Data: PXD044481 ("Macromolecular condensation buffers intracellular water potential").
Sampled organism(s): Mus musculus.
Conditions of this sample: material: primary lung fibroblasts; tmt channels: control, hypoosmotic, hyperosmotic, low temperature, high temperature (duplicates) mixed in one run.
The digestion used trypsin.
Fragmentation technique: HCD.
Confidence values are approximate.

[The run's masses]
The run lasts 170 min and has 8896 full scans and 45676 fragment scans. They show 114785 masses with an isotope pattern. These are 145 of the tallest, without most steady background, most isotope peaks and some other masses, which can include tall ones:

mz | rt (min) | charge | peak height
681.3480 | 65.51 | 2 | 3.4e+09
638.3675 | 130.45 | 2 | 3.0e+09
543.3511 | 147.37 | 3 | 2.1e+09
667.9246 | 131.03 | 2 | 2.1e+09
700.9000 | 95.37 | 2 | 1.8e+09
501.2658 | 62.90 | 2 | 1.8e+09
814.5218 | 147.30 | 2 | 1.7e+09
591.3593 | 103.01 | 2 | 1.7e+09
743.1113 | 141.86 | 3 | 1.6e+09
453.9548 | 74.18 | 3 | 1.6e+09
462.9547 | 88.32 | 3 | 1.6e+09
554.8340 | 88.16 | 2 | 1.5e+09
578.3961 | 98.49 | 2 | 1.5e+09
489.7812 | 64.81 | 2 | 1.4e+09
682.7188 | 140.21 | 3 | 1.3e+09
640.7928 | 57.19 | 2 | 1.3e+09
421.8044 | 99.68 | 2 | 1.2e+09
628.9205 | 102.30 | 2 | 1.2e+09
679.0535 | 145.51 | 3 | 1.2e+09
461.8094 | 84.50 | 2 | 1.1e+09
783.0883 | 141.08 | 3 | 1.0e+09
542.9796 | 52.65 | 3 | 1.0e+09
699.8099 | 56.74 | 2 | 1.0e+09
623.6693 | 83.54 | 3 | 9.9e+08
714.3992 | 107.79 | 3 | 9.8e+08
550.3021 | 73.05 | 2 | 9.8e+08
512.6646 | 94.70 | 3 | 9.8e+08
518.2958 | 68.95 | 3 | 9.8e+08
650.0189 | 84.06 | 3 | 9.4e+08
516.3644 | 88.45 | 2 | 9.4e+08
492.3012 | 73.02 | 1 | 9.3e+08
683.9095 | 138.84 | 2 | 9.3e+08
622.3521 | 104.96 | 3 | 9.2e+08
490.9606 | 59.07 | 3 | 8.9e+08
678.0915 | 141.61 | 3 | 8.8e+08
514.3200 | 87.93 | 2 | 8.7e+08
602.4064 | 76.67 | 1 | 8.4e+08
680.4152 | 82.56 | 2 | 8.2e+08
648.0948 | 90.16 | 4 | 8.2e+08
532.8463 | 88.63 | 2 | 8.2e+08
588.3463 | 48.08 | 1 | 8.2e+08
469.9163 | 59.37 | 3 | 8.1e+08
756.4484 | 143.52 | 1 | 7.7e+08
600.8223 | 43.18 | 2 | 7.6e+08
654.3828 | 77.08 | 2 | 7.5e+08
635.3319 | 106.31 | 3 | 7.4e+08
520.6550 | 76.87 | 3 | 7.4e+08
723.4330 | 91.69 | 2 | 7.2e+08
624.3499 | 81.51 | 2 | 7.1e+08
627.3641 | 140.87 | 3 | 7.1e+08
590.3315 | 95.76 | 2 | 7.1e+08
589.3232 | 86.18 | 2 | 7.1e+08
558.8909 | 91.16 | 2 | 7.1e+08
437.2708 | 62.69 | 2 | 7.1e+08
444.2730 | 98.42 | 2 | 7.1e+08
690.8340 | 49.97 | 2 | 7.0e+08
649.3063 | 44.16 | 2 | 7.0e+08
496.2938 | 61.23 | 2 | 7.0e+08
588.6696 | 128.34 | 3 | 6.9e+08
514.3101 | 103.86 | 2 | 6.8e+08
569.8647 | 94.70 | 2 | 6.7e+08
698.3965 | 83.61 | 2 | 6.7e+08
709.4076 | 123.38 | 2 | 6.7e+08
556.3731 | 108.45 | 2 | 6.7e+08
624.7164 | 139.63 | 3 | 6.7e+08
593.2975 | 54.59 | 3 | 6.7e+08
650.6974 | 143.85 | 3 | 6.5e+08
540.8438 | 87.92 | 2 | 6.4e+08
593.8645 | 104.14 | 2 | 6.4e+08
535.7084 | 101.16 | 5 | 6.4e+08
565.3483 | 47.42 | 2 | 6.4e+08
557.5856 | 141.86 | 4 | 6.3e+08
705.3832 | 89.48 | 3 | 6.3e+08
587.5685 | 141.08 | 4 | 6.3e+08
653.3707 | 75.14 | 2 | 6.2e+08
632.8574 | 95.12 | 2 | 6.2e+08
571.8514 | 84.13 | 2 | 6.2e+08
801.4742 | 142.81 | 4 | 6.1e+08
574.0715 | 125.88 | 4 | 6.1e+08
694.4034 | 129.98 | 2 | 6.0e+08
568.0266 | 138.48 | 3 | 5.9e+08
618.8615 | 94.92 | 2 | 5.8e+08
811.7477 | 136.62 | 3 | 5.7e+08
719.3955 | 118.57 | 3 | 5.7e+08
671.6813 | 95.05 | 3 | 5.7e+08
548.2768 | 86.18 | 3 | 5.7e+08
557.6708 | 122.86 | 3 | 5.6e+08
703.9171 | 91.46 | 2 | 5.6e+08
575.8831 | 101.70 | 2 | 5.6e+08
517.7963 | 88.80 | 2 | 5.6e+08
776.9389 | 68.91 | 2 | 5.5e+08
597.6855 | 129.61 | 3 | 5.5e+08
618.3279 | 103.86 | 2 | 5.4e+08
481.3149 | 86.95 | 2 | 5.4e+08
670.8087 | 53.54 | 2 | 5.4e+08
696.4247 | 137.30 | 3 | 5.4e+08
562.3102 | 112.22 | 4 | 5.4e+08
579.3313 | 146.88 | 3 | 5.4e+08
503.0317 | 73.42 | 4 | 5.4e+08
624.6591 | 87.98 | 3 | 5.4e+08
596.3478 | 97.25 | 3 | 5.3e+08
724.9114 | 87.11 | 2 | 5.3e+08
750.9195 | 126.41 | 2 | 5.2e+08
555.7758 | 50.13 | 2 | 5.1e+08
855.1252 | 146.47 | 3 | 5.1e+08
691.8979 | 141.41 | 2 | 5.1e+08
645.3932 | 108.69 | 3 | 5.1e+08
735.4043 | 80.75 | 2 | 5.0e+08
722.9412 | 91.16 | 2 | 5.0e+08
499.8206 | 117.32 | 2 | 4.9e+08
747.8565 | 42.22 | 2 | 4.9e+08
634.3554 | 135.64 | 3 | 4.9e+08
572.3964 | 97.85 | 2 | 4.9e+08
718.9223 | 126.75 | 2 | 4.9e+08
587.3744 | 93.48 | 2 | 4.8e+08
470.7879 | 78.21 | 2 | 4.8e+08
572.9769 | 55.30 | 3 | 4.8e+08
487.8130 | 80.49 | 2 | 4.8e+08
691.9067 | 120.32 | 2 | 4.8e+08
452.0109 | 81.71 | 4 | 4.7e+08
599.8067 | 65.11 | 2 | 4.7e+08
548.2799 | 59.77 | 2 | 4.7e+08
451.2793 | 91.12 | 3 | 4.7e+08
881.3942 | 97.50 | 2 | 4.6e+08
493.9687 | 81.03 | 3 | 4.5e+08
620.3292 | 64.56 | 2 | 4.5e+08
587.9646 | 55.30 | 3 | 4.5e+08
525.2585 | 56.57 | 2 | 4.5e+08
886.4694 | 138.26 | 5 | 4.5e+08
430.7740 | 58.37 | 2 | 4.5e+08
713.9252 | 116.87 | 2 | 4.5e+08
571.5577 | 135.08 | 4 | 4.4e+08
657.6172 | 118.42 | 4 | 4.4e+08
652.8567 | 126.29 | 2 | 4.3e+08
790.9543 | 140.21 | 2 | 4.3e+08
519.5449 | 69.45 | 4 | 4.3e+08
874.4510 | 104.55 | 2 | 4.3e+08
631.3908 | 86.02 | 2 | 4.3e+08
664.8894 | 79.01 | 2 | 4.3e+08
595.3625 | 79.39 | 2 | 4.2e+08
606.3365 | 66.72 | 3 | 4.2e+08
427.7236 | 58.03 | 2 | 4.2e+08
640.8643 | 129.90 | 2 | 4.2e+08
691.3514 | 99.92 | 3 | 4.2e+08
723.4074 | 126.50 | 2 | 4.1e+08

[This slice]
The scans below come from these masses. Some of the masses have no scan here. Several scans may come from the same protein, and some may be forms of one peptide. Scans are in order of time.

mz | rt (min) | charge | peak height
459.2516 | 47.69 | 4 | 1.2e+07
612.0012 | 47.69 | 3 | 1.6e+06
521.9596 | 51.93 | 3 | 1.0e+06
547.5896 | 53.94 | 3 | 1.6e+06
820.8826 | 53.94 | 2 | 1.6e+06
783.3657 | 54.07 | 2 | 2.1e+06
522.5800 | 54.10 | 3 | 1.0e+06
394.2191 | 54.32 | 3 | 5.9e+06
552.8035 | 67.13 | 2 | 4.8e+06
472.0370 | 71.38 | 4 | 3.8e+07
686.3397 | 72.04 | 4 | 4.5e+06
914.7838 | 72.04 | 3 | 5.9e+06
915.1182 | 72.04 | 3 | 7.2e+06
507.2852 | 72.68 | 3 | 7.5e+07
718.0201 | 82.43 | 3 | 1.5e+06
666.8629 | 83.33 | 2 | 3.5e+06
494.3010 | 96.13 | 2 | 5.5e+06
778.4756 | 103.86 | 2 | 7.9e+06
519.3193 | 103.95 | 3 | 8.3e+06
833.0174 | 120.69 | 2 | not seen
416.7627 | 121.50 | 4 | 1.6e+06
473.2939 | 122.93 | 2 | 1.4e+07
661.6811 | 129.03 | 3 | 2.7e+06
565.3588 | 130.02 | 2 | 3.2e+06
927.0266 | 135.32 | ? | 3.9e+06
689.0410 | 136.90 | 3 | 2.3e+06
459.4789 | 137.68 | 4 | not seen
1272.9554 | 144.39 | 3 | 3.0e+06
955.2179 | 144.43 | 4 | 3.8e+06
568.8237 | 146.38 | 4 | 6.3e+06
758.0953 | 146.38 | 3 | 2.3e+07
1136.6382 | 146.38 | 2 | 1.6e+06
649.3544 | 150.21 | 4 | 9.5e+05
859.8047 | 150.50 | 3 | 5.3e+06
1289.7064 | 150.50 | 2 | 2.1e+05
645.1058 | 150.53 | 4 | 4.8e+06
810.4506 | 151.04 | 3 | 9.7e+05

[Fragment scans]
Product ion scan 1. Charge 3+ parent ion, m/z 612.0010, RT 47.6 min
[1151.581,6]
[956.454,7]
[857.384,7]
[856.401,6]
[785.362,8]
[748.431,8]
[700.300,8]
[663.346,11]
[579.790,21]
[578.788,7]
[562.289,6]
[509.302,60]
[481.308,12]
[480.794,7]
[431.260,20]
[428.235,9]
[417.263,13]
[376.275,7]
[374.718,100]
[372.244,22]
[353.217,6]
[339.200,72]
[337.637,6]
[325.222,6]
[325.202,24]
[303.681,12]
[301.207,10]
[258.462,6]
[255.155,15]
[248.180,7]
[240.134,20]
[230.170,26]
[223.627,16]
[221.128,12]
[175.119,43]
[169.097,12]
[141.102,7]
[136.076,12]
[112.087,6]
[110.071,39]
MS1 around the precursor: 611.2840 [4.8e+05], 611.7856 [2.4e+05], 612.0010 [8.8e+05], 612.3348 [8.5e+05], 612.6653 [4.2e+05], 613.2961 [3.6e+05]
Leading candidate: [TMT6plex]-AAHPAAIVAAGGGDRDR, probability 99%
Source protein: A-kinase anchoring protein 17A (Akap17a, A0AAA9WW07)
Assignments: immonium H = 110.071; immonium R-NH3 = 112.087; int PA-CO = 141.102; int PA = 169.097; y1 = 175.119; y3^2+ = 223.627; whole tag = 230.170; int PAA = 240.134; b3^2+ = 255.155; b1 = 301.207; b4^2+ = 303.681; b5^2+ = 339.200; int PAAI = 353.217; b2 = 372.244; b6^2+ = 374.718; y3-H2O = 428.235; b7^2+ = 431.260; b8^2+ = 480.794; a3 = 481.308; b3 = 509.302; y14^2+ = 663.346; b6 = 748.431; y8-H2O = 785.362; y9-H2O = 856.401; y9-NH3 = 857.384; y10-NH3 = 956.454

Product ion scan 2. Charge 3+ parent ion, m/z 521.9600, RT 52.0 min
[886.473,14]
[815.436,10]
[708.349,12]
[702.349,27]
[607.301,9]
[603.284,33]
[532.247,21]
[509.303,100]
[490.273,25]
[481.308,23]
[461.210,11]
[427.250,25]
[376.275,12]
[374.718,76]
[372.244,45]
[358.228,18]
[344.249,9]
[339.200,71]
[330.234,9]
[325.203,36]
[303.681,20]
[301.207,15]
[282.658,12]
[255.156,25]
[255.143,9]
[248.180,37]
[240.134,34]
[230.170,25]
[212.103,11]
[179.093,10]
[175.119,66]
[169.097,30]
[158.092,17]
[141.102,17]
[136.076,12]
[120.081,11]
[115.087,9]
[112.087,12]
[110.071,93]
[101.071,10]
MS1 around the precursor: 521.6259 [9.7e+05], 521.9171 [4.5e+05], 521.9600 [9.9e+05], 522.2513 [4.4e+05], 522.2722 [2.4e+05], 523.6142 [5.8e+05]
Leading candidate: [TMT6plex]-AAHPAAIVAAGGGDR isolated at M+1, probability 99%
Source protein: A-kinase anchoring protein 17A (Akap17a, A0AAA9WW07)
Assignments: immonium H = 110.071; immonium R-NH3 = 112.087; int PA-CO = 141.102; y1-NH3 = 158.092; int PA = 169.097; y1 = 175.119; whole tag = 230.170; int PAA = 240.134; b3^2+ = 255.156; b1 = 301.207; b4^2+ = 303.681; b5^2+ = 339.200; a2 = 344.249; b2 = 372.244; b6^2+ = 374.718; y5 = 461.210; a3 = 481.308; b3 = 509.303; y6 = 532.247; y7 = 603.284; y8 = 702.349; y9 = 815.436; y10 = 886.473

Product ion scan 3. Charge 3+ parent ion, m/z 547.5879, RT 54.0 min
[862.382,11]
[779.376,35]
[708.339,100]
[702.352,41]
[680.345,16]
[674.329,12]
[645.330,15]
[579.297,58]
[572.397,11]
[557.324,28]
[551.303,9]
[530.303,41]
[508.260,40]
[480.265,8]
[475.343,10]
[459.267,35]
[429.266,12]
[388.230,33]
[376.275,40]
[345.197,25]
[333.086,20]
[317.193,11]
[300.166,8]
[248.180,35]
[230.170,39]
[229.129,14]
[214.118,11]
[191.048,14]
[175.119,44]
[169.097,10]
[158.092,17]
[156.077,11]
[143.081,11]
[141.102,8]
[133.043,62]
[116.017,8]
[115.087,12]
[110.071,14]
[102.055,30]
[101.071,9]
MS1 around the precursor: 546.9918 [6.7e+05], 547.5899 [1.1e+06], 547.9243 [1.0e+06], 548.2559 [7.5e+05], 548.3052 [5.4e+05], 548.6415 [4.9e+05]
Leading candidate: [TMT6plex]-DYAEAC[Carbamidomethyl]GDAAAAAR, probability 99%
Source protein: Mitochondrial import inner membrane translocase subunit Tim29 (Timm29, Q8BGX2)
Assignments: immonium E = 102.055; int AA-CO = 115.087; immonium C(cam) = 133.043; int AA = 143.081; y1-NH3 = 158.092; y1 = 175.119; int AAA = 214.118; y2-NH3 = 229.129; whole tag = 230.170; y3-NH3 = 300.166; y3 = 317.193; int C[Carbamidomethyl]GD = 333.086; b1 = 345.197; y4 = 388.230; y5 = 459.267; a2 = 480.265; b2 = 508.260; y6 = 530.303; a3 = 551.303; b3 = 579.297; y7 = 645.330; a4 = 680.345; y8 = 702.352; b4 = 708.339; b5 = 779.376; y9 = 862.382

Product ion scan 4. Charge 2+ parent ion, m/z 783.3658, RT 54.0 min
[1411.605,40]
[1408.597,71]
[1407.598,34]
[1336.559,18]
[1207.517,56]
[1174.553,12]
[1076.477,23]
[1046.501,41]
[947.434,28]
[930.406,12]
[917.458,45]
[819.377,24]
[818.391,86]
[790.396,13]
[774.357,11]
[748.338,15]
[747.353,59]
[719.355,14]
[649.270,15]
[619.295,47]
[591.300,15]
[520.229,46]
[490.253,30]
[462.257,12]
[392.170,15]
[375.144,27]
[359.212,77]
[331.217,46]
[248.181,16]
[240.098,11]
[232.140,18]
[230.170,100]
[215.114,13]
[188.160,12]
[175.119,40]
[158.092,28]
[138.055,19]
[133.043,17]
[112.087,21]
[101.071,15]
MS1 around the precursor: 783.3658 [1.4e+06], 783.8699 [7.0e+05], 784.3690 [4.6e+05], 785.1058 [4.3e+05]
Leading candidate: [TMT6plex]-EMEQAVEQC[Carbamidomethyl]GR, probability 99%
Source protein: Inhibitor of nuclear factor kappa-B kinase subunit beta (Ikbkb, O88351)
Assignments: immonium Q = 101.071; immonium R-NH3 = 112.087; immonium C(cam) = 133.043; y1-NH3 = 158.092; y1 = 175.119; y2-NH3 = 215.114; whole tag = 230.170; y2 = 232.140; a1 = 331.217; b1 = 359.212; y3-NH3 = 375.144; y3 = 392.170; a2 = 462.257; b2 = 490.253; y4 = 520.229; a3 = 591.300; b3 = 619.295; y5 = 649.270; a4 = 719.355; b4 = 747.353; y6 = 748.338; p-H2O^2+ = 774.357; a5 = 790.396; b5 = 818.391; y7 = 819.377; b6 = 917.458; y8-NH3 = 930.406; y8 = 947.434; b7 = 1046.501; y9 = 1076.477; b8 = 1174.553; y10 = 1207.517

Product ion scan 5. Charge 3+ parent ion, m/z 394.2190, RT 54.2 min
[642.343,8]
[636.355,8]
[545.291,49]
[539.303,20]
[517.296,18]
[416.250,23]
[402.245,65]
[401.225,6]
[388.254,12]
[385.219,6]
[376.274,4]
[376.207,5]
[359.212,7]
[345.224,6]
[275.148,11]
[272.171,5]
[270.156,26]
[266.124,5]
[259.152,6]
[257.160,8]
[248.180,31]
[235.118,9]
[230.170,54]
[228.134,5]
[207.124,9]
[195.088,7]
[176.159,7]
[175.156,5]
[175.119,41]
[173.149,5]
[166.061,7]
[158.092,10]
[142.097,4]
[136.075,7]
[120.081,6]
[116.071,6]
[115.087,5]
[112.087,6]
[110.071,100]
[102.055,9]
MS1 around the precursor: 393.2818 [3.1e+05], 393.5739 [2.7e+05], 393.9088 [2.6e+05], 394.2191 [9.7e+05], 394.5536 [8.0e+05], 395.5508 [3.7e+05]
Leading candidate: [TMT6plex]-WEPHGAVR, probability 99%
Source protein: Laforin (Epm2a, Q9WUA5)
Assignments: immonium E = 102.055; immonium H = 110.071; immonium R-NH3 = 112.087; y1-NH3 = 158.092; y1 = 175.119; int HG = 195.088; int PH-CO = 207.124; int GAV = 228.134; whole tag = 230.170; int PH = 235.118; y2-NH3 = 257.160; int HGA = 266.124; y5^2+ = 270.156; y3 = 345.224; y4-NH3 = 385.219; a1 = 388.254; y4 = 402.245; b1 = 416.250; a2 = 517.296; y5 = 539.303; b2 = 545.291; y6 = 636.355; b3 = 642.343

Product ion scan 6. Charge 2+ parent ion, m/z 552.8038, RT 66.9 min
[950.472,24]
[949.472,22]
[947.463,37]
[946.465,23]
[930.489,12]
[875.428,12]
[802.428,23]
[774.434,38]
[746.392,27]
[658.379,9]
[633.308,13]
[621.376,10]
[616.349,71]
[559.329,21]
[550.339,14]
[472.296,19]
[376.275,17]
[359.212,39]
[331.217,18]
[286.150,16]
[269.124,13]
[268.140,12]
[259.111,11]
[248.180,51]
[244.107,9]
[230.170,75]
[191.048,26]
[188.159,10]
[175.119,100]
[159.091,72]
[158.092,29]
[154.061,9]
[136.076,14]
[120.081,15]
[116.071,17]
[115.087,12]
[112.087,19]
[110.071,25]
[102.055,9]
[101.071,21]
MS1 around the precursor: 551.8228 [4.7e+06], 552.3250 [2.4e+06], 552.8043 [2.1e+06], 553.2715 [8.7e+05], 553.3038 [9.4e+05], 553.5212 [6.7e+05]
Leading candidate: [TMT6plex]-ELSGWQR, probability 99%
Source protein: Tight junction protein 2 (Tjp2, A0A3B2WCN9)
Assignments: immonium Q = 101.071; immonium E = 102.055; immonium R-NH3 = 112.087; y1-NH3 = 158.092; immonium W = 159.091; y1 = 175.119; whole tag = 230.170; int GW = 244.107; y2-NH3 = 286.150; a1 = 331.217; b1 = 359.212; b2 = 472.296; b3 = 559.329; b4 = 616.349; y5 = 633.308; y6 = 746.392; a5 = 774.434; b5 = 802.428; b6 = 930.489

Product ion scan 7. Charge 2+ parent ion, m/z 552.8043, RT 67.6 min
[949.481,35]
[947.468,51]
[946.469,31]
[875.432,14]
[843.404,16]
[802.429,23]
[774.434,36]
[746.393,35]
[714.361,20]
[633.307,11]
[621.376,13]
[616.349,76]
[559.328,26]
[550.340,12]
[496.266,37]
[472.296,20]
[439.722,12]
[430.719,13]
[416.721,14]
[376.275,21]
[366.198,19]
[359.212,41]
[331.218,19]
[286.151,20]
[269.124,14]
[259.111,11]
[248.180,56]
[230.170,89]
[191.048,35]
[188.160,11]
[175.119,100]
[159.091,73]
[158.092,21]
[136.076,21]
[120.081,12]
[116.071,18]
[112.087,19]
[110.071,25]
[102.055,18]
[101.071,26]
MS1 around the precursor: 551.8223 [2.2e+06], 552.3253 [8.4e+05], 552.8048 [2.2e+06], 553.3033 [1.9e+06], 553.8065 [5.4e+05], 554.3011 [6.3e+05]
Same precursor as scan 6. Recurring here: that scan's b1, b2, b3, b4, b5, y1, y5 and y6.
Leading candidate: [TMT6plex]-ELSGWQR, probability 99%
Source protein: Tight junction protein 2 (Tjp2, A0A3B2WCN9)
Assignments: immonium Q = 101.071; immonium E = 102.055; immonium R-NH3 = 112.087; y1-NH3 = 158.092; immonium W = 159.091; y1 = 175.119; whole tag = 230.170; y2-NH3 = 286.151; a1 = 331.218; b1 = 359.212; b2 = 472.296; b3 = 559.328; b4 = 616.349; y5 = 633.307; y6 = 746.393; a5 = 774.434; b5 = 802.429

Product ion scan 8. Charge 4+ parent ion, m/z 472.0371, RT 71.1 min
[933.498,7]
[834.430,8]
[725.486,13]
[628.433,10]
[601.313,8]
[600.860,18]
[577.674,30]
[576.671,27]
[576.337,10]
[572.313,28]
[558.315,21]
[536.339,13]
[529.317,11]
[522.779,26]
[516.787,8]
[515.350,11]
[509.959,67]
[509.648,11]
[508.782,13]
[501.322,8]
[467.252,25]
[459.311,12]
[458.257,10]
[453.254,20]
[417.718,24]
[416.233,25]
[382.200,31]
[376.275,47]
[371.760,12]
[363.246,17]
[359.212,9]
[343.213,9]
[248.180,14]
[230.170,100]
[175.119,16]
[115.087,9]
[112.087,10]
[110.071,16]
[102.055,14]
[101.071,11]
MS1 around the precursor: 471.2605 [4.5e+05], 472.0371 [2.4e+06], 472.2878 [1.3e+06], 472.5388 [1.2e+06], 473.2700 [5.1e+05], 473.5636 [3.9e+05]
Leading candidate: [TMT6plex]-EGIREETVPLRK[TMT6plex], probability 99%
Source protein: Proteasome subunit beta type-1 (Psmb1, O09061)
Assignments: immonium E = 102.055; immonium R-NH3 = 112.087; whole tag = 230.170; b4^2+ = 343.213; b1 = 359.212; y4-NH3^2+ = 363.246; y4^2+ = 371.760; y1 = 376.275; b2 = 416.233; a3 = 501.322; y11^3+ = 509.648; y2-NH3 = 515.350; b7^2+ = 522.779; b3 = 529.317; y7^2+ = 536.339; b8^2+ = 572.313; y8^2+ = 600.860; y3-NH3 = 628.433; y4-NH3 = 725.486

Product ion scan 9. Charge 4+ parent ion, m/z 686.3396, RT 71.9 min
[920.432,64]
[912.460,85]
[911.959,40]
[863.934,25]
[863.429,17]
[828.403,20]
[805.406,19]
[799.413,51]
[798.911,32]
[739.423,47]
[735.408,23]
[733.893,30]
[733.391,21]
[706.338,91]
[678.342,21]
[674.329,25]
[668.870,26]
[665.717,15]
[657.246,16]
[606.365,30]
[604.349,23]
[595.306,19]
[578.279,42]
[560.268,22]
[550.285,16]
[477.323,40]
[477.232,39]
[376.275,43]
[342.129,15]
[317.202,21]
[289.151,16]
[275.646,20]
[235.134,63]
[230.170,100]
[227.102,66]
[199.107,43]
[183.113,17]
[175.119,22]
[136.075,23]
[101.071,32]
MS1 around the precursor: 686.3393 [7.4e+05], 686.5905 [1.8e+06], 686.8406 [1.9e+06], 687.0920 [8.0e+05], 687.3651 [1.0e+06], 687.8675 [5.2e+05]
Leading candidate: [TMT6plex]-SC[Carbamidomethyl]TQVDPEMEEK[TMT6plex]DEETK[TMT6plex], probability 99%
Source protein: Fibronectin type-III domain-containing protein 3A (Fndc3a, Q8BX90)
Assignments: immonium Q = 101.071; int PE-CO = 199.107; int PE = 227.102; whole tag = 230.170; b1 = 317.202; int DPE = 342.129; y1 = 376.275; b2 = 477.232; y2 = 477.323; a3 = 550.285; b3-H2O = 560.268; b3 = 578.279; y6^2+ = 604.349; y3 = 606.365; y7^2+ = 668.870; a4 = 678.342; b4 = 706.338; y8^2+ = 733.391; y8^2+ isotope = 733.893; y4 = 735.408; y9^2+ = 798.911; y9^2+ isotope = 799.413; b5 = 805.406; y10^2+ = 863.429; y10^2+ isotope = 863.934; y11^2+ = 911.959; y11^2+ isotope = 912.460; b6 = 920.432

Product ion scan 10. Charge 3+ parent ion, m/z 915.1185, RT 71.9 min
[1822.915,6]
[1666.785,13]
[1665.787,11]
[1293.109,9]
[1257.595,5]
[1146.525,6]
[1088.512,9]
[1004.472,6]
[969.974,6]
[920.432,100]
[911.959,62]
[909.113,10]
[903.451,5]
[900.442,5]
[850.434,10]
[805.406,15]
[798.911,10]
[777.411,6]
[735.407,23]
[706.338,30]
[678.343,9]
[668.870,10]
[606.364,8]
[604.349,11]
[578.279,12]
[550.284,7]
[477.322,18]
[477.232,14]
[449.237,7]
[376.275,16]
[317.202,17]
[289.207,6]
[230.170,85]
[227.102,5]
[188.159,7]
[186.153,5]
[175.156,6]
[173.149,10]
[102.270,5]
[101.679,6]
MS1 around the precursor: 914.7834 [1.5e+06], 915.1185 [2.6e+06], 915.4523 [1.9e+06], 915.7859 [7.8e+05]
Leading candidate: [TMT6plex]-SC[Carbamidomethyl]TQVDPEMEEK[TMT6plex]DEETK[TMT6plex] isolated at M+1, probability 99%
Source protein: Fibronectin type-III domain-containing protein 3A (Fndc3a, Q8BX90)
Assignments: int PE = 227.102; whole tag = 230.170; a1 = 289.207; b1 = 317.202; y1 = 376.275; a2 = 449.237; b2 = 477.232; y2 = 477.322; a3 = 550.284; b3 = 578.279; y6^2+ = 604.349; y3 = 606.364; y7^2+ = 668.870; a4 = 678.343; b4 = 706.338; y4 = 735.407; a5 = 777.411; y9^2+ = 798.911; b5 = 805.406; y5 = 850.434; y11-NH3^2+ = 903.451; p-NH3^3+ = 909.113; y11^2+ = 911.959; b6 = 920.432; b13^2+ = 1004.472; b8 = 1146.525; y11 = 1822.915

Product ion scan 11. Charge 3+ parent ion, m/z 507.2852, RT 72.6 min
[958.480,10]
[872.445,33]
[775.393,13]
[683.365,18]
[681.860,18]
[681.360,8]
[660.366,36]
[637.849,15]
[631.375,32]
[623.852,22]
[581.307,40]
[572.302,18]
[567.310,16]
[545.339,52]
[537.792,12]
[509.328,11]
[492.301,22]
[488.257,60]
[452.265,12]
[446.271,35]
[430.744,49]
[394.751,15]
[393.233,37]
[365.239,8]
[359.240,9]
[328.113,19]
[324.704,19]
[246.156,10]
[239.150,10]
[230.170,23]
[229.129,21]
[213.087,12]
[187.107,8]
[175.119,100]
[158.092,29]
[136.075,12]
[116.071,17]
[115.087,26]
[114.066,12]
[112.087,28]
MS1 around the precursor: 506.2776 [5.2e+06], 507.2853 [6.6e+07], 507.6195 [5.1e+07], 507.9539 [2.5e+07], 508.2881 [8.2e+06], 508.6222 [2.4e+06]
Leading candidate: [TMT6plex]-YVRPDDVSLAR, probability 99%
Source protein: Importin-4 (Ipo4, Q8VI75)
Assignments: immonium R-NH3 = 112.087; immonium Y = 136.075; y1-NH3 = 158.092; y1 = 175.119; int VS = 187.107; int PD = 213.087; y2-NH3 = 229.129; whole tag = 230.170; y2 = 246.156; b3^2+ = 324.704; int PDD = 328.113; y3 = 359.240; a1 = 365.239; b1 = 393.233; b5^2+ = 430.744; y4 = 446.271; b6^2+ = 488.257; b2 = 492.301; b7^2+ = 537.792; y5 = 545.339; b8-H2O^2+ = 572.302; b8^2+ = 581.307; b3-NH3 = 631.375; b9^2+ = 637.849; y6 = 660.366; y7 = 775.393; y8 = 872.445; b6-NH3 = 958.480

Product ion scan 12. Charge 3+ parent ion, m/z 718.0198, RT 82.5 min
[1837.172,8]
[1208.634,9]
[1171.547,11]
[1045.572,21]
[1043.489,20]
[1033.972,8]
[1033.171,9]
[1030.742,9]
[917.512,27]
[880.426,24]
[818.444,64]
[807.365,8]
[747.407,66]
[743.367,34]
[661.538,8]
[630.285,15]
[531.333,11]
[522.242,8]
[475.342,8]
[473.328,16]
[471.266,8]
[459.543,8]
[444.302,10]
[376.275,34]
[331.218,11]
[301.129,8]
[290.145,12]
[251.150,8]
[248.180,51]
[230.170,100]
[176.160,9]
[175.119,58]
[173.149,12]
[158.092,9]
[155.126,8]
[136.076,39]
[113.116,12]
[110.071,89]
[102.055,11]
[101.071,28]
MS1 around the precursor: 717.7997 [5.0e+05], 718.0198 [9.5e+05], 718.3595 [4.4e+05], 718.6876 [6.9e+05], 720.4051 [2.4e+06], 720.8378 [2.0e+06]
Leading candidate: [TMT6plex]-TLSTDAVQYHLQM[Oxidation]EDR, probability 99%
Source protein: Fibronectin type-III domain-containing protein 3A (Fndc3a, Q8BX90)
Assignments: immonium Q = 101.071; immonium E = 102.055; immonium H = 110.071; immonium Y = 136.076; y1-NH3 = 158.092; y1 = 175.119; whole tag = 230.170; int HL = 251.150; y2 = 290.145; int YH = 301.129; b1 = 331.218; b2 = 444.302; b3 = 531.333; y5-CH4SO = 630.285; y6-CH4SO = 743.367; b5 = 747.407; y6 = 807.365; b6 = 818.444; y7-CH4SO = 880.426; b7 = 917.512; y8-CH4SO = 1043.489; b8 = 1045.572; y9-CH4SO = 1171.547; b9 = 1208.634

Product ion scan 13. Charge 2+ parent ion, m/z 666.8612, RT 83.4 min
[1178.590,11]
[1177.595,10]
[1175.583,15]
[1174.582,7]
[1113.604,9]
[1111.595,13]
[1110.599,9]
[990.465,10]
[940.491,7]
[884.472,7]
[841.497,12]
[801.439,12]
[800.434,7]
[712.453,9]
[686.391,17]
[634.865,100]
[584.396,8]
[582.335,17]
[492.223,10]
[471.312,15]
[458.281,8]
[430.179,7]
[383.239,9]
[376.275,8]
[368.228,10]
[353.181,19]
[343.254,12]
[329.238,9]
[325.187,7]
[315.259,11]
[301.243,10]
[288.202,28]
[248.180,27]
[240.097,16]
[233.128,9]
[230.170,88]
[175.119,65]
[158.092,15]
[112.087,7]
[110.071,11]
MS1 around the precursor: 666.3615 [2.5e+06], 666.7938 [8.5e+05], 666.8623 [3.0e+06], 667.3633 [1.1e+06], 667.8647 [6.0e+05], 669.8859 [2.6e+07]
Leading candidate: [TMT6plex]-IQLQEMGER, probability 99%
Source protein: Nesprin-1 (Syne1, Q6ZWR6)
Assignments: immonium R-NH3 = 112.087; y1-NH3 = 158.092; y1 = 175.119; whole tag = 230.170; a1 = 315.259; b1 = 343.254; b2 = 471.312; y4 = 492.223; b3 = 584.396; b4 = 712.453; b5 = 841.497; y8 = 990.465

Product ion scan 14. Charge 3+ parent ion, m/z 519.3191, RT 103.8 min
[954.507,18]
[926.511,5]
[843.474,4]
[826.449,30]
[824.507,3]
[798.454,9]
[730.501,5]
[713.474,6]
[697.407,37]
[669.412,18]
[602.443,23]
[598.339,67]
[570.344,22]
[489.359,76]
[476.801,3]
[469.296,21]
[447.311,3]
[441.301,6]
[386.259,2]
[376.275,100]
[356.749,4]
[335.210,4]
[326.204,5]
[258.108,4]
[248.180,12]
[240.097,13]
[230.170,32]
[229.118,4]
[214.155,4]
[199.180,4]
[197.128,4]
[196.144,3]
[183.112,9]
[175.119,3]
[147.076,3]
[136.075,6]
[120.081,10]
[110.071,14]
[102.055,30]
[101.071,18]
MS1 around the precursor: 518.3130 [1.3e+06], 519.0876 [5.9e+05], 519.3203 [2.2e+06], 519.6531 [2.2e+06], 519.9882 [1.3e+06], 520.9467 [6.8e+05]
Leading candidate: [TMT6plex]-EPAGLEQILK[TMT6plex], probability 99%
Source protein: Importin-4 (Ipo4, Q8VI75)
Assignments: immonium Q = 101.071; immonium E = 102.055; whole tag = 230.170; int EQ-H2O = 240.097; int EQ = 258.108; y1 = 376.275; y2 = 489.359; y3 = 602.443; a5 = 669.412; b5 = 697.407; y4-NH3 = 713.474; y4 = 730.501; a6 = 798.454; b6 = 826.449; a7 = 926.511; b7 = 954.507

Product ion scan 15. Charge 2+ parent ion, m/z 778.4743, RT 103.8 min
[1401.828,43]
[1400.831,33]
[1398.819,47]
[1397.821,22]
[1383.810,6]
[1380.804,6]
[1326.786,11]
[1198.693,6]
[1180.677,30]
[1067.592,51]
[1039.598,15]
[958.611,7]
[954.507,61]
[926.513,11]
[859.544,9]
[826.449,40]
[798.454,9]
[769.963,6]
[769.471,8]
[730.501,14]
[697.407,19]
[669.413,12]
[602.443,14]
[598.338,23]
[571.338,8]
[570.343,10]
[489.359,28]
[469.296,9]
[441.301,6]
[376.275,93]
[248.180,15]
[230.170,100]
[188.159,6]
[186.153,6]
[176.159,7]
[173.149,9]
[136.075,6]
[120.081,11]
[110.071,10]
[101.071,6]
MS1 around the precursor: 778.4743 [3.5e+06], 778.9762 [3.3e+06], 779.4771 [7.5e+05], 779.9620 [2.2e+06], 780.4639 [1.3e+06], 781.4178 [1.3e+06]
Same neutral mass as scan 14, at another charge and at about the same time. Shared peaks include scan 14's b5, b6, b7, y1, y2, y3 and y4.
Leading candidate: [TMT6plex]-EPAGLEQILK[TMT6plex], probability 95%
Source protein: Importin-4 (Ipo4, Q8VI75)
Assignments: immonium Q = 101.071; whole tag = 230.170; y1 = 376.275; y2 = 489.359; y3 = 602.443; a5 = 669.413; b5 = 697.407; y4 = 730.501; p-H2O^2+ = 769.471; p-NH3^2+ = 769.963; a6 = 798.454; b6 = 826.449; y5 = 859.544; a7 = 926.513; b7 = 954.507; a8 = 1039.598; b8 = 1067.592; b9 = 1180.677

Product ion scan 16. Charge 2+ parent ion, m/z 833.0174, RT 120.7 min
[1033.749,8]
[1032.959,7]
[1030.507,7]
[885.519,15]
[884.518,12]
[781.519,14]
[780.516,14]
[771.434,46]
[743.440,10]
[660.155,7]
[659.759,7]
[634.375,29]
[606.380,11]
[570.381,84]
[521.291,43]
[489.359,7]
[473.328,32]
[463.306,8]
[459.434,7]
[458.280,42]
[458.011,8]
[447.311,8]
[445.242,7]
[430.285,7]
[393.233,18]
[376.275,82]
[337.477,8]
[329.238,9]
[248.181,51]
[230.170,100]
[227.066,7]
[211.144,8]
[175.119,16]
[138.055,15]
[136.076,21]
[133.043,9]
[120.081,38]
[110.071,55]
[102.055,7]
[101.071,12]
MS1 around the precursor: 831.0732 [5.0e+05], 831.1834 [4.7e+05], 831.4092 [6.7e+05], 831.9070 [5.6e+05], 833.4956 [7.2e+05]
Leading candidate: [TMT6plex]-YQIHIPLPPK[TMT6plex] isolated at M+1, probability 99%
Source protein: 26S proteasome regulatory subunit 7 (Psmc2, P46471)
Assignments: immonium Q = 101.071; immonium H = 110.071; immonium Y = 136.076; int IP = 211.144; whole tag = 230.170; y1 = 376.275; b1 = 393.233; y2 = 473.328; b2 = 521.291; y3 = 570.381; a3 = 606.380; b3 = 634.375; a4 = 743.440; b4 = 771.434; y5 = 780.516; y5 isotope = 781.519; b5 = 884.518; b5 isotope = 885.519

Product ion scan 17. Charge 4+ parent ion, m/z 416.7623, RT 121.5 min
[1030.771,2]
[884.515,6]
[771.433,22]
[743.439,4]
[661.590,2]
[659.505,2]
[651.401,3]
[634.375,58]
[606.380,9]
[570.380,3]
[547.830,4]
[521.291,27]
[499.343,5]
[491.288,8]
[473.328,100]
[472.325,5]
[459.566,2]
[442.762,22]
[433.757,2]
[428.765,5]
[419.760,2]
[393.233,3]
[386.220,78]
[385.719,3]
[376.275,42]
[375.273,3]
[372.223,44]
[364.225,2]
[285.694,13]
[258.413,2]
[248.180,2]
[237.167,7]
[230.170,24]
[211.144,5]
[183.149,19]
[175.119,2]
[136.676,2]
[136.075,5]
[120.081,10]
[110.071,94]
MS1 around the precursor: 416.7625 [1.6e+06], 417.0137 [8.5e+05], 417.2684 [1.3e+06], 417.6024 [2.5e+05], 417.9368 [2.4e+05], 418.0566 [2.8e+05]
Leading candidate: [TMT6plex]-YQIHIPLPPK[TMT6plex], probability 99%
Source protein: 26S proteasome regulatory subunit 7 (Psmc2, P46471)
Assignments: immonium H = 110.071; immonium Y = 136.075; int IP-CO = 183.149; int IP = 211.144; whole tag = 230.170; y2^2+ = 237.167; y3^2+ = 285.694; y1 = 376.275; b4^2+ = 386.220; b1 = 393.233; b5-H2O^2+ = 433.757; b5^2+ = 442.762; y2 = 473.328; b6^2+ = 491.288; b2 = 521.291; b7^2+ = 547.830; y3 = 570.380; a3 = 606.380; b3 = 634.375; a4 = 743.439; b4 = 771.433; b5 = 884.515

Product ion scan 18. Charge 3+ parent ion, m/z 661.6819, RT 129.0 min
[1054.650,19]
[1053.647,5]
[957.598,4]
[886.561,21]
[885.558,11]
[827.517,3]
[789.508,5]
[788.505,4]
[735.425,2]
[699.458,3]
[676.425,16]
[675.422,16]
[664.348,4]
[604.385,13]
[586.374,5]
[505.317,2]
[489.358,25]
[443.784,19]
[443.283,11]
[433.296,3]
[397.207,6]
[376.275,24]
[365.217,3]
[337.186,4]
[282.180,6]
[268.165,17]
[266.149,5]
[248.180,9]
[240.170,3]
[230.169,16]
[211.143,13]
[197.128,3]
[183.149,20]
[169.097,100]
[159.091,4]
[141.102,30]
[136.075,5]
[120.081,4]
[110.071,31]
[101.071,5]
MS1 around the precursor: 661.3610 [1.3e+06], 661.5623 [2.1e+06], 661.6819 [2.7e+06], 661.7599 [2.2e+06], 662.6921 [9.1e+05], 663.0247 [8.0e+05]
Leading candidate: [TMT6plex]-AFESWLEQEQEK[TMT6plex] isolated at M+1, probability 50%; none of these, probability 50%
Source protein: Nesprin-1 (Syne1, Q6ZWR6), if the peptide is right
Assignments: immonium Q = 101.071; immonium F = 120.081; immonium W = 159.091; whole tag = 230.169; y1 = 376.275; y2 = 505.317; b4 = 664.348

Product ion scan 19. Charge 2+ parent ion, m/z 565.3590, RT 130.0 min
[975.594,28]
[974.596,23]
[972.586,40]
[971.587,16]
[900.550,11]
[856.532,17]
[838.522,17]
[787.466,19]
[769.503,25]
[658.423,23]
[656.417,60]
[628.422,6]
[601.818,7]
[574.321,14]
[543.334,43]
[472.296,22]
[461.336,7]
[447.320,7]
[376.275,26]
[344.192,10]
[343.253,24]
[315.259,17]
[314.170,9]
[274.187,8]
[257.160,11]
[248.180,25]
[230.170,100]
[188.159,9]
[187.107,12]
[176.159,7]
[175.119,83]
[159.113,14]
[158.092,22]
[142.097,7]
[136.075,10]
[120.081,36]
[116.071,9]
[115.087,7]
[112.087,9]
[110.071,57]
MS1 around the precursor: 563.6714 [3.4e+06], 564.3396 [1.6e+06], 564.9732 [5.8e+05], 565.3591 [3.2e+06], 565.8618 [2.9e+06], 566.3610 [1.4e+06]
Leading candidate: [TMT6plex]-LEALLSVR, probability 99%
Source protein: Nesprin-1 (Syne1, Q6ZWR6)
Assignments: immonium R-NH3 = 112.087; y1-NH3 = 158.092; int SV-CO = 159.113; y1 = 175.119; int SV = 187.107; whole tag = 230.170; y2-NH3 = 257.160; y2 = 274.187; int EAL = 314.170; a1 = 315.259; b1 = 343.253; y3-NH3 = 344.192; b2 = 472.296; b3 = 543.334; a4 = 628.422; b4 = 656.417; y6 = 658.423; b5 = 769.503; y7 = 787.466; b6-H2O = 838.522; b6 = 856.532

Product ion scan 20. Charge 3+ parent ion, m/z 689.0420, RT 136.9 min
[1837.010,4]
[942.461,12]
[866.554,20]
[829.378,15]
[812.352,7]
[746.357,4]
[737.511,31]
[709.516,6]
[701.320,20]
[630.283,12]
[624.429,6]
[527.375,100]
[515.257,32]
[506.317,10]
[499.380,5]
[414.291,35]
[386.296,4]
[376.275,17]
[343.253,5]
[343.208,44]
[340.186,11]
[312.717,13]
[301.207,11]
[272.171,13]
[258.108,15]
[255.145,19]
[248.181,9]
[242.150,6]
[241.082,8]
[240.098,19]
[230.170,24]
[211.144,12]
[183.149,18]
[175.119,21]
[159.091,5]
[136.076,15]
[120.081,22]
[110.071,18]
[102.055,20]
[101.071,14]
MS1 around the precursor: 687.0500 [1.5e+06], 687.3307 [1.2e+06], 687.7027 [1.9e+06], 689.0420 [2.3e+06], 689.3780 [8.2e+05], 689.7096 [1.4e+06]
Leading candidate: [TMT6plex]-ALLPLEQELQADGDAPR, probability 99%
Source protein: Peroxisome biogenesis factor 10 (Pex10, B1AUE5)
Assignments: immonium Q = 101.071; immonium E = 102.055; y1 = 175.119; int LP-CO = 183.149; int LP = 211.144; whole tag = 230.170; int EQ-H2O = 240.098; int LQ = 242.150; y2-NH3 = 255.145; int EQ = 258.108; y2 = 272.171; b1 = 301.207; int PLE = 340.186; y3 = 343.208; a2 = 386.296; b2 = 414.291; a3 = 499.380; y5 = 515.257; b3 = 527.375; b4 = 624.429; y6 = 630.283; y7 = 701.320; a5 = 709.516; b5 = 737.511; y8-NH3 = 812.352; y8 = 829.378; b6 = 866.554; y9 = 942.461

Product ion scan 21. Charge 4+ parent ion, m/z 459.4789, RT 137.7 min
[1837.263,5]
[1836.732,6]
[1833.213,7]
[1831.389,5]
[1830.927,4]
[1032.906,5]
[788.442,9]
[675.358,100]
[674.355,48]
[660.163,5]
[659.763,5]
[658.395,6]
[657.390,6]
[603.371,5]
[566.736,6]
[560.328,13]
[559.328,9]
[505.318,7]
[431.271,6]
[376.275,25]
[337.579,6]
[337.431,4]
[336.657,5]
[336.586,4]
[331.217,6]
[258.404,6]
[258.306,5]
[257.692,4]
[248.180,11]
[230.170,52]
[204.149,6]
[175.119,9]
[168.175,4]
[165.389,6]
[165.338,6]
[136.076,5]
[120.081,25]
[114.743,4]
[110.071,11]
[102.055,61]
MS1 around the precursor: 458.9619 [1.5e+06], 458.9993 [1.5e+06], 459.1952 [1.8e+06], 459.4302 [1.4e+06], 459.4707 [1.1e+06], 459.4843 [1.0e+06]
Leading candidate: not identified

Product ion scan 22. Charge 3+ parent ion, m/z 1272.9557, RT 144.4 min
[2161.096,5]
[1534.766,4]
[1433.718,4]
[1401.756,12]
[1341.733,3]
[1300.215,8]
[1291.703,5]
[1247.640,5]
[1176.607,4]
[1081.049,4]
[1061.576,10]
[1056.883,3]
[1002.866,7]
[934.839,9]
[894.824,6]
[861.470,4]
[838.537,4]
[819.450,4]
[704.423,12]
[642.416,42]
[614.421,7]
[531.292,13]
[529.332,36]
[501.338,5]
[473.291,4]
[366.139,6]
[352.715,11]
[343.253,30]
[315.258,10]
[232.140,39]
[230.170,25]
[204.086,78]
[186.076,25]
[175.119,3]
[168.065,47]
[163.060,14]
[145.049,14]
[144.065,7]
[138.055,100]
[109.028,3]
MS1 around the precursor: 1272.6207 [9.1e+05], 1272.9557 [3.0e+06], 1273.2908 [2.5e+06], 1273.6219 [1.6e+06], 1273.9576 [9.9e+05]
Leading candidate: [TMT6plex]-LWLPVN[Glycan:HexNAc2Hex5]LTWADLEDK[TMT6plex]DGR isolated at M+1, probability 90%
Source protein: Ceramide synthase 2 (Cers2, Q924Z4)
Assignments: HexNAc fragment oxonium = 138.055; HexNAc fragment oxonium = 144.065; HexNAc-2H2O oxonium = 168.065; y1 = 175.119; HexNAc-H2O oxonium = 186.076; HexNAc oxonium = 204.086; whole tag = 230.170; y2 = 232.140; a1 = 315.258; b1 = 343.253; y4^2+ = 352.715; HexHexNAc oxonium = 366.139; int DK[TMT6plex] = 473.291; a2 = 501.338; b2 = 529.332; y7^2+ = 531.292; a3 = 614.421; b3 = 642.416; y4 = 704.423; y5 = 819.450; b5 = 838.537; Y1^3+ = 934.839; y7 = 1061.576; y8 = 1176.607; y9 = 1247.640; Y0^2+ = 1300.215; Y1^2+ = 1401.756; y10 = 1433.718; y11 = 1534.766

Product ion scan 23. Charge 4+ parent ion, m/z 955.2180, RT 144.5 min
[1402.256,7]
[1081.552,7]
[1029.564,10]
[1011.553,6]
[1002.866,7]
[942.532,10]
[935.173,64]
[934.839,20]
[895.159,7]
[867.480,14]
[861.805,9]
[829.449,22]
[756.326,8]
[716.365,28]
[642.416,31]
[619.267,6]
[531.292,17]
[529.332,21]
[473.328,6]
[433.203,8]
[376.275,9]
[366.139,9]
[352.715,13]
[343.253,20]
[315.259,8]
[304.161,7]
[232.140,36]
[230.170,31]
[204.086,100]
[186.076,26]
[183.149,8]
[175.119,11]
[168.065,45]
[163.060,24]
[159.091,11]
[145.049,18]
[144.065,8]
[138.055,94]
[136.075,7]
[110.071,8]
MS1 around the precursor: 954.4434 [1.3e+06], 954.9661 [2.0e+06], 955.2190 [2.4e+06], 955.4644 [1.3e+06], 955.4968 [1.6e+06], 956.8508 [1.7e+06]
Leading candidate: no reliable match

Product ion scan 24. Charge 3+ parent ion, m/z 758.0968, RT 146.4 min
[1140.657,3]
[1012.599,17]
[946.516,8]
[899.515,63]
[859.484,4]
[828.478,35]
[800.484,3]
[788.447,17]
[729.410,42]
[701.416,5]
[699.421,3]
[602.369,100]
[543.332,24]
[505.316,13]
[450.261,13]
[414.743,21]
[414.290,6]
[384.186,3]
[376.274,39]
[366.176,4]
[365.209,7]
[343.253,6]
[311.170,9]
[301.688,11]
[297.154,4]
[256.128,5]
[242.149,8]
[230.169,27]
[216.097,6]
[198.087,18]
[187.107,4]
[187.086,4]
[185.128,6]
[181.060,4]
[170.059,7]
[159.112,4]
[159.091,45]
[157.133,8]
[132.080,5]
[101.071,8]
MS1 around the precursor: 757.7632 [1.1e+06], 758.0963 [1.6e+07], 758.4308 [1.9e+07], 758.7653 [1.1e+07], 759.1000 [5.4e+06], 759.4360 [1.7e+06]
Leading candidate: [TMT6plex]-LAEWVAIQSVSAWPEK[TMT6plex], probability 99%
Source protein: Cytosolic non-specific dipeptidase (Cndp2, Q9D1A2)
Assignments: immonium Q = 101.071; int AI-CO = 157.133; immonium W = 159.091; int SV-CO = 159.112; int AI = 185.128; int SV = 187.107; int QS-H2O = 198.087; int QS = 216.097; whole tag = 230.169; int IQ = 242.149; y3^2+ = 301.688; b1 = 343.253; y1 = 376.274; b2 = 414.290; y2 = 505.316; b3 = 543.332; y3 = 602.369; a4 = 701.416; b4 = 729.410; y4 = 788.447; a5 = 800.484; b5 = 828.478; y5 = 859.484; b6 = 899.515; y6 = 946.516; b7 = 1012.599; b8 = 1140.657

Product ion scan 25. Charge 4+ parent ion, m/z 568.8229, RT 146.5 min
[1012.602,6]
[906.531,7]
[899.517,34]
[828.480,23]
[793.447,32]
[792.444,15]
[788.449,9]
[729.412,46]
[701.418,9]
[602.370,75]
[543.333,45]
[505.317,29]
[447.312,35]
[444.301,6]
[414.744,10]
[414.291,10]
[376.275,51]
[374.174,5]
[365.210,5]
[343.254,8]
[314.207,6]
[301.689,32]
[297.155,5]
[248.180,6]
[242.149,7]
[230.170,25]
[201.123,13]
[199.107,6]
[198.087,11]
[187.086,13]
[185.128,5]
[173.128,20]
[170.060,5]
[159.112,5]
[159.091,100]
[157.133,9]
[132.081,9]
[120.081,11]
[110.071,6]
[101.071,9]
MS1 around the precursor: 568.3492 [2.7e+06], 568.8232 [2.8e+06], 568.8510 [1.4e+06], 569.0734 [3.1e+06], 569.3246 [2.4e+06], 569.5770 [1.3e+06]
The same neutral mass as scan 24, in a different charge state and at about the same time. Recurring here: scan 24's b5, b6, b7, y1, y2, y3, y3^2+ and y4.
Leading candidate: [TMT6plex]-LAEWVAIQSVSAWPEK[TMT6plex], probability 99%
Source protein: Cytosolic non-specific dipeptidase (Cndp2, Q9D1A2)
Assignments: immonium Q = 101.071; int AI-CO = 157.133; immonium W = 159.091; int AI = 185.128; whole tag = 230.170; int IQ = 242.149; y3^2+ = 301.689; b1 = 343.254; y1 = 376.275; b2 = 414.291; y2 = 505.317; b3 = 543.333; y3 = 602.370; a4 = 701.418; b4 = 729.412; y4 = 788.449; b5 = 828.480; b6 = 899.517; b7 = 1012.602

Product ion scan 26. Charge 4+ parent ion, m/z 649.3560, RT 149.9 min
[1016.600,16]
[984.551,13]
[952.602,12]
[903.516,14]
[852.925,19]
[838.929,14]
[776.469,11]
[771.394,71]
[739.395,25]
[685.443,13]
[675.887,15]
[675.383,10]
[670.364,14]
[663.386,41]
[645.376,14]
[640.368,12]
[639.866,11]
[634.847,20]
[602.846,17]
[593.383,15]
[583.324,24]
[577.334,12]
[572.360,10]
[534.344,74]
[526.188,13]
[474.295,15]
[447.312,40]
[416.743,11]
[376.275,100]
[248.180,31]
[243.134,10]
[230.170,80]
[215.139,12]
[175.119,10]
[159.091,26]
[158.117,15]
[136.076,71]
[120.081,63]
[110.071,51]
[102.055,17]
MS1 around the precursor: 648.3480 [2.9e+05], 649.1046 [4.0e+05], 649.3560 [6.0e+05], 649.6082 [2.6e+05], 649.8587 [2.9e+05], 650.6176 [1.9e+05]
Leading candidate: [TMT6plex]-AGTLIM[Oxidation]ALHDASDYLLESAK[TMT6plex] isolated at M+1, probability 99%
Source protein: Ceramide synthase 2 (Cers2, Q924Z4)
Assignments: immonium E = 102.055; immonium H = 110.071; immonium Y = 136.076; int TL = 215.139; whole tag = 230.170; int LE = 243.134; y1 = 376.275; y2 = 447.312; y3 = 534.344; b4 = 572.360; b9^2+ = 577.334; b10^2+ = 634.847; y4-H2O = 645.376; y4 = 663.386; b11^2+ = 670.364; b5 = 685.443; b13^2+ = 771.394; y5 = 776.469; b14^2+ = 852.925; b7 = 903.516; b8-CH4SO = 952.602; b8 = 1016.600

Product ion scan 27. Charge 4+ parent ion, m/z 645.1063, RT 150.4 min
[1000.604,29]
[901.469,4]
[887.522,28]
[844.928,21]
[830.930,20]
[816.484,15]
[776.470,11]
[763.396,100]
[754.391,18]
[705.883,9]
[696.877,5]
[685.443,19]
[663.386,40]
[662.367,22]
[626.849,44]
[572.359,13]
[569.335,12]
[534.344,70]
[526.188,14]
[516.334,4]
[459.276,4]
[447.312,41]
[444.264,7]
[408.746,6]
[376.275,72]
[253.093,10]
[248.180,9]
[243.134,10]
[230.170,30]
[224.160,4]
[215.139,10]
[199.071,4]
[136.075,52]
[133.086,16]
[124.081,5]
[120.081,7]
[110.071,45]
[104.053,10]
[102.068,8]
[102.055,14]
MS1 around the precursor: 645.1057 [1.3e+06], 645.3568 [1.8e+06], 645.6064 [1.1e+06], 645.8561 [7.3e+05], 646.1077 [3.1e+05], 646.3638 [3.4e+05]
Leading candidate: [TMT6plex]-AGTLIMALHDASDYLLESAK[TMT6plex], probability 99%
Source protein: Ceramide synthase 2 (Cers2, Q924Z4)
Assignments: immonium E = 102.055; immonium M = 104.053; immonium H = 110.071; immonium Y = 136.075; int TL = 215.139; y2^2+ = 224.160; whole tag = 230.170; int LE = 243.134; int HD = 253.093; y1 = 376.275; y2 = 447.312; b3 = 459.276; y3-H2O = 516.334; y3 = 534.344; b9^2+ = 569.335; b4 = 572.359; b10^2+ = 626.849; b11^2+ = 662.367; y4 = 663.386; b5 = 685.443; b12-H2O^2+ = 696.877; b12^2+ = 705.883; b13-H2O^2+ = 754.391; b13^2+ = 763.396; y5 = 776.470; b6 = 816.484; b14^2+ = 844.928; b7 = 887.522; b15^2+ = 901.469; b8 = 1000.604

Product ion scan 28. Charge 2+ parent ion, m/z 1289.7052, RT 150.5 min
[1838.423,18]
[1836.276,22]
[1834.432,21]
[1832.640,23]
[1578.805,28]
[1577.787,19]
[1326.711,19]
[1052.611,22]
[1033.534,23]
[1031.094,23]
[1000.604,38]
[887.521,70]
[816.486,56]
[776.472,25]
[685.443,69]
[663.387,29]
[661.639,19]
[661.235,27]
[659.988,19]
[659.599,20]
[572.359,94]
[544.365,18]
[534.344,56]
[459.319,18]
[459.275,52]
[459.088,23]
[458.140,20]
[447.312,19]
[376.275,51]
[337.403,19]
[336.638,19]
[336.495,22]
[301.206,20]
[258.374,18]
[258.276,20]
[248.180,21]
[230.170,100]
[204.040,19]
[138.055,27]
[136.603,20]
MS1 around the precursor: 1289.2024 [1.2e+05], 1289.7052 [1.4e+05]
Leading candidate: [TMT6plex]-AGTLIMALHDASDYLLESAK[TMT6plex] isolated at M+1, probability 99%
Source protein: Ceramide synthase 2 (Cers2, Q924Z4)
Assignments: whole tag = 230.170; b1 = 301.206; y1 = 376.275; y2 = 447.312; b3 = 459.275; y3 = 534.344; a4 = 544.365; b4 = 572.359; y4 = 663.387; b5 = 685.443; y5 = 776.472; b6 = 816.486; b7 = 887.521; b8 = 1000.604; y7 = 1052.611; y12 = 1577.787

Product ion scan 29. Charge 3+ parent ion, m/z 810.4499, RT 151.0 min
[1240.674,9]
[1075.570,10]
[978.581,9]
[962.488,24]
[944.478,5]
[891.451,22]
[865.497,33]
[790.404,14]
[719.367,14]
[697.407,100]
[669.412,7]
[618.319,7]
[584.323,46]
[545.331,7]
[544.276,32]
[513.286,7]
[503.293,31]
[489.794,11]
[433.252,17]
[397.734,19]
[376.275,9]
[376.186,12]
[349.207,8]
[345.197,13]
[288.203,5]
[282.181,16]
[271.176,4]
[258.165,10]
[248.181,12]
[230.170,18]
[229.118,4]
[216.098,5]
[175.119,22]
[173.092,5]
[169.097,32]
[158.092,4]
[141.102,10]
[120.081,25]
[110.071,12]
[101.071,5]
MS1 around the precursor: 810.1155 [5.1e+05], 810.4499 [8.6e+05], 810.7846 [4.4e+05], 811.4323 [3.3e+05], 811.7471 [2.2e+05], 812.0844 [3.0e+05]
Leading candidate: [TMT6plex]-DPAALPALFDLLATATDSQIR isolated at M+1, probability 99%
Source protein: Importin-4 (Ipo4, Q8VI75)
Assignments: immonium Q = 101.071; immonium F = 120.081; int PA-CO = 141.102; y1-NH3 = 158.092; int PA = 169.097; int AT = 173.092; y1 = 175.119; int SQ = 216.098; int DL = 229.118; whole tag = 230.170; y2-NH3 = 271.176; int ALP = 282.181; y2 = 288.203; b1 = 345.197; int LFD = 376.186; y4 = 503.293; b3 = 513.286; int PALFD = 544.276; b4 = 584.323; y5 = 618.319; a5 = 669.412; b5 = 697.407; y6 = 719.367; y7 = 790.404; b7 = 865.497; y8 = 891.451; y9-H2O = 944.478; y9 = 962.488; b8 = 978.581; y10 = 1075.570; b10 = 1240.674

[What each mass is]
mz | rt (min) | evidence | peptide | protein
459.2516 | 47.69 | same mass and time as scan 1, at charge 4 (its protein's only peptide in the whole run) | [TMT6plex]-AAHPAAIVAAGGGDRDR | Akap17a (rests on one peptide)
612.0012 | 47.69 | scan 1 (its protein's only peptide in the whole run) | [TMT6plex]-AAHPAAIVAAGGGDRDR | Akap17a (rests on one peptide)
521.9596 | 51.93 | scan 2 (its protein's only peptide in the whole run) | [TMT6plex]-AAHPAAIVAAGGGDR isolated at M+1 | Akap17a (rests on one peptide)
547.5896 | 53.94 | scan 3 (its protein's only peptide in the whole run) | [TMT6plex]-DYAEAC[Carbamidomethyl]GDAAAAAR | Timm29 (rests on one peptide)
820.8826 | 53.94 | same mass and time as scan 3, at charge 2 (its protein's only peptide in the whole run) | [TMT6plex]-DYAEAC[Carbamidomethyl]GDAAAAAR | Timm29 (rests on one peptide)
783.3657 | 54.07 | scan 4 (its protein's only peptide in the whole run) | [TMT6plex]-EMEQAVEQC[Carbamidomethyl]GR | Ikbkb (rests on one peptide)
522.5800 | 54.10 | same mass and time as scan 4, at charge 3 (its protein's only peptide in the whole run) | [TMT6plex]-EMEQAVEQC[Carbamidomethyl]GR | Ikbkb (rests on one peptide)
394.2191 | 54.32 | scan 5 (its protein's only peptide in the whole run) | [TMT6plex]-WEPHGAVR | Epm2a (rests on one peptide)
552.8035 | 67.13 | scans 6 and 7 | [TMT6plex]-ELSGWQR | Tjp2
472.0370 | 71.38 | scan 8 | [TMT6plex]-EGIREETVPLRK[TMT6plex] | Psmb1
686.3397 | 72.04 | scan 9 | [TMT6plex]-SC[Carbamidomethyl]TQVDPEMEEK[TMT6plex]DEETK[TMT6plex] | Fndc3a
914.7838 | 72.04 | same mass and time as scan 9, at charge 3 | [TMT6plex]-SC[Carbamidomethyl]TQVDPEMEEK[TMT6plex]DEETK[TMT6plex] | Fndc3a
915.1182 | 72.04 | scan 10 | [TMT6plex]-SC[Carbamidomethyl]TQVDPEMEEK[TMT6plex]DEETK[TMT6plex] isolated at M+1 | Fndc3a
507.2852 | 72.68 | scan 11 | [TMT6plex]-YVRPDDVSLAR | Ipo4
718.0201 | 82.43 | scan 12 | [TMT6plex]-TLSTDAVQYHLQM[Oxidation]EDR | Fndc3a
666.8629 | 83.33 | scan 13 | [TMT6plex]-IQLQEMGER | Syne1
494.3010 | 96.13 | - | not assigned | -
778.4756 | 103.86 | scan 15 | [TMT6plex]-EPAGLEQILK[TMT6plex] | Ipo4
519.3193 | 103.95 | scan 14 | [TMT6plex]-EPAGLEQILK[TMT6plex] | Ipo4
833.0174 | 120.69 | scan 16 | [TMT6plex]-YQIHIPLPPK[TMT6plex] isolated at M+1 | Psmc2
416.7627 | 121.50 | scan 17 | [TMT6plex]-YQIHIPLPPK[TMT6plex] | Psmc2
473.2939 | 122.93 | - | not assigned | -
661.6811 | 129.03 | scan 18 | [TMT6plex]-AFESWLEQEQEK[TMT6plex] isolated at M+1 (uncertain) | Syne1, if the peptide is right
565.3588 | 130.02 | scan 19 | [TMT6plex]-LEALLSVR | Syne1
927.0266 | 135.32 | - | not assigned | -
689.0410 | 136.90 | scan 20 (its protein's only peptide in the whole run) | [TMT6plex]-ALLPLEQELQADGDAPR | Pex10 (rests on one peptide)
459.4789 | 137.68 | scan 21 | not assigned | -
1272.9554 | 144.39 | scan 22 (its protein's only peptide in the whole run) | [TMT6plex]-LWLPVN[Glycan:HexNAc2Hex5]LTWADLEDK[TMT6plex]DGR isolated at M+1 | Cers2 (rests on one peptide)
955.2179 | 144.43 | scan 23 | not assigned | -
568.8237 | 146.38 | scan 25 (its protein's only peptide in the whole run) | [TMT6plex]-LAEWVAIQSVSAWPEK[TMT6plex] | Cndp2 (rests on one peptide)
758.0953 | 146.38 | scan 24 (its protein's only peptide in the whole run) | [TMT6plex]-LAEWVAIQSVSAWPEK[TMT6plex] | Cndp2 (rests on one peptide)
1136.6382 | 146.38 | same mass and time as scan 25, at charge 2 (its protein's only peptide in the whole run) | [TMT6plex]-LAEWVAIQSVSAWPEK[TMT6plex] | Cndp2 (rests on one peptide)
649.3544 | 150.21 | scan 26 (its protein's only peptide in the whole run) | [TMT6plex]-AGTLIM[Oxidation]ALHDASDYLLESAK[TMT6plex] isolated at M+1 | Cers2 (rests on one peptide)
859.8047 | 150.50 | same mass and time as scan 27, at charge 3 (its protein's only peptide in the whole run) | [TMT6plex]-AGTLIMALHDASDYLLESAK[TMT6plex] | Cers2 (rests on one peptide)
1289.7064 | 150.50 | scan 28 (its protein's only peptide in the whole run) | [TMT6plex]-AGTLIMALHDASDYLLESAK[TMT6plex] isolated at M+1 | Cers2 (rests on one peptide)
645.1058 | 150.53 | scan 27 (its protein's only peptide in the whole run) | [TMT6plex]-AGTLIMALHDASDYLLESAK[TMT6plex] | Cers2 (rests on one peptide)
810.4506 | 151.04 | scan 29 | [TMT6plex]-DPAALPALFDLLATATDSQIR isolated at M+1 | Ipo4

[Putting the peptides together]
- Scans 1 and 2: 2 peptides of A-kinase anchoring protein 17A (Akap17a, A0AAA9WW07). These scans cover residues 631-647 of its 717 residues.
- Scans 9, 10 and 12: 2 peptides of Fibronectin type-III domain-containing protein 3A (Fndc3a, Q8BX90). These scans cover residues 244-260 and 978-993 of its 1198 residues.
- Scans 11, 14, 15 and 29: 3 peptides of Importin-4 (Ipo4, Q8VI75). These scans cover residues 2-11, 34-54 and 190-200 of its 1082 residues.
- Scans 13 and 19: 2 peptides of Nesprin-1 (Syne1, Q6ZWR6). These scans cover residues 3321-3328 and 7837-7845 of its 8799 residues. Scan 18 may belong here too.
- Scans 22, 26, 27 and 28: 2 peptides of Ceramide synthase 2 (Cers2, Q924Z4). These scans cover residues 14-31 and 231-250 of its 380 residues.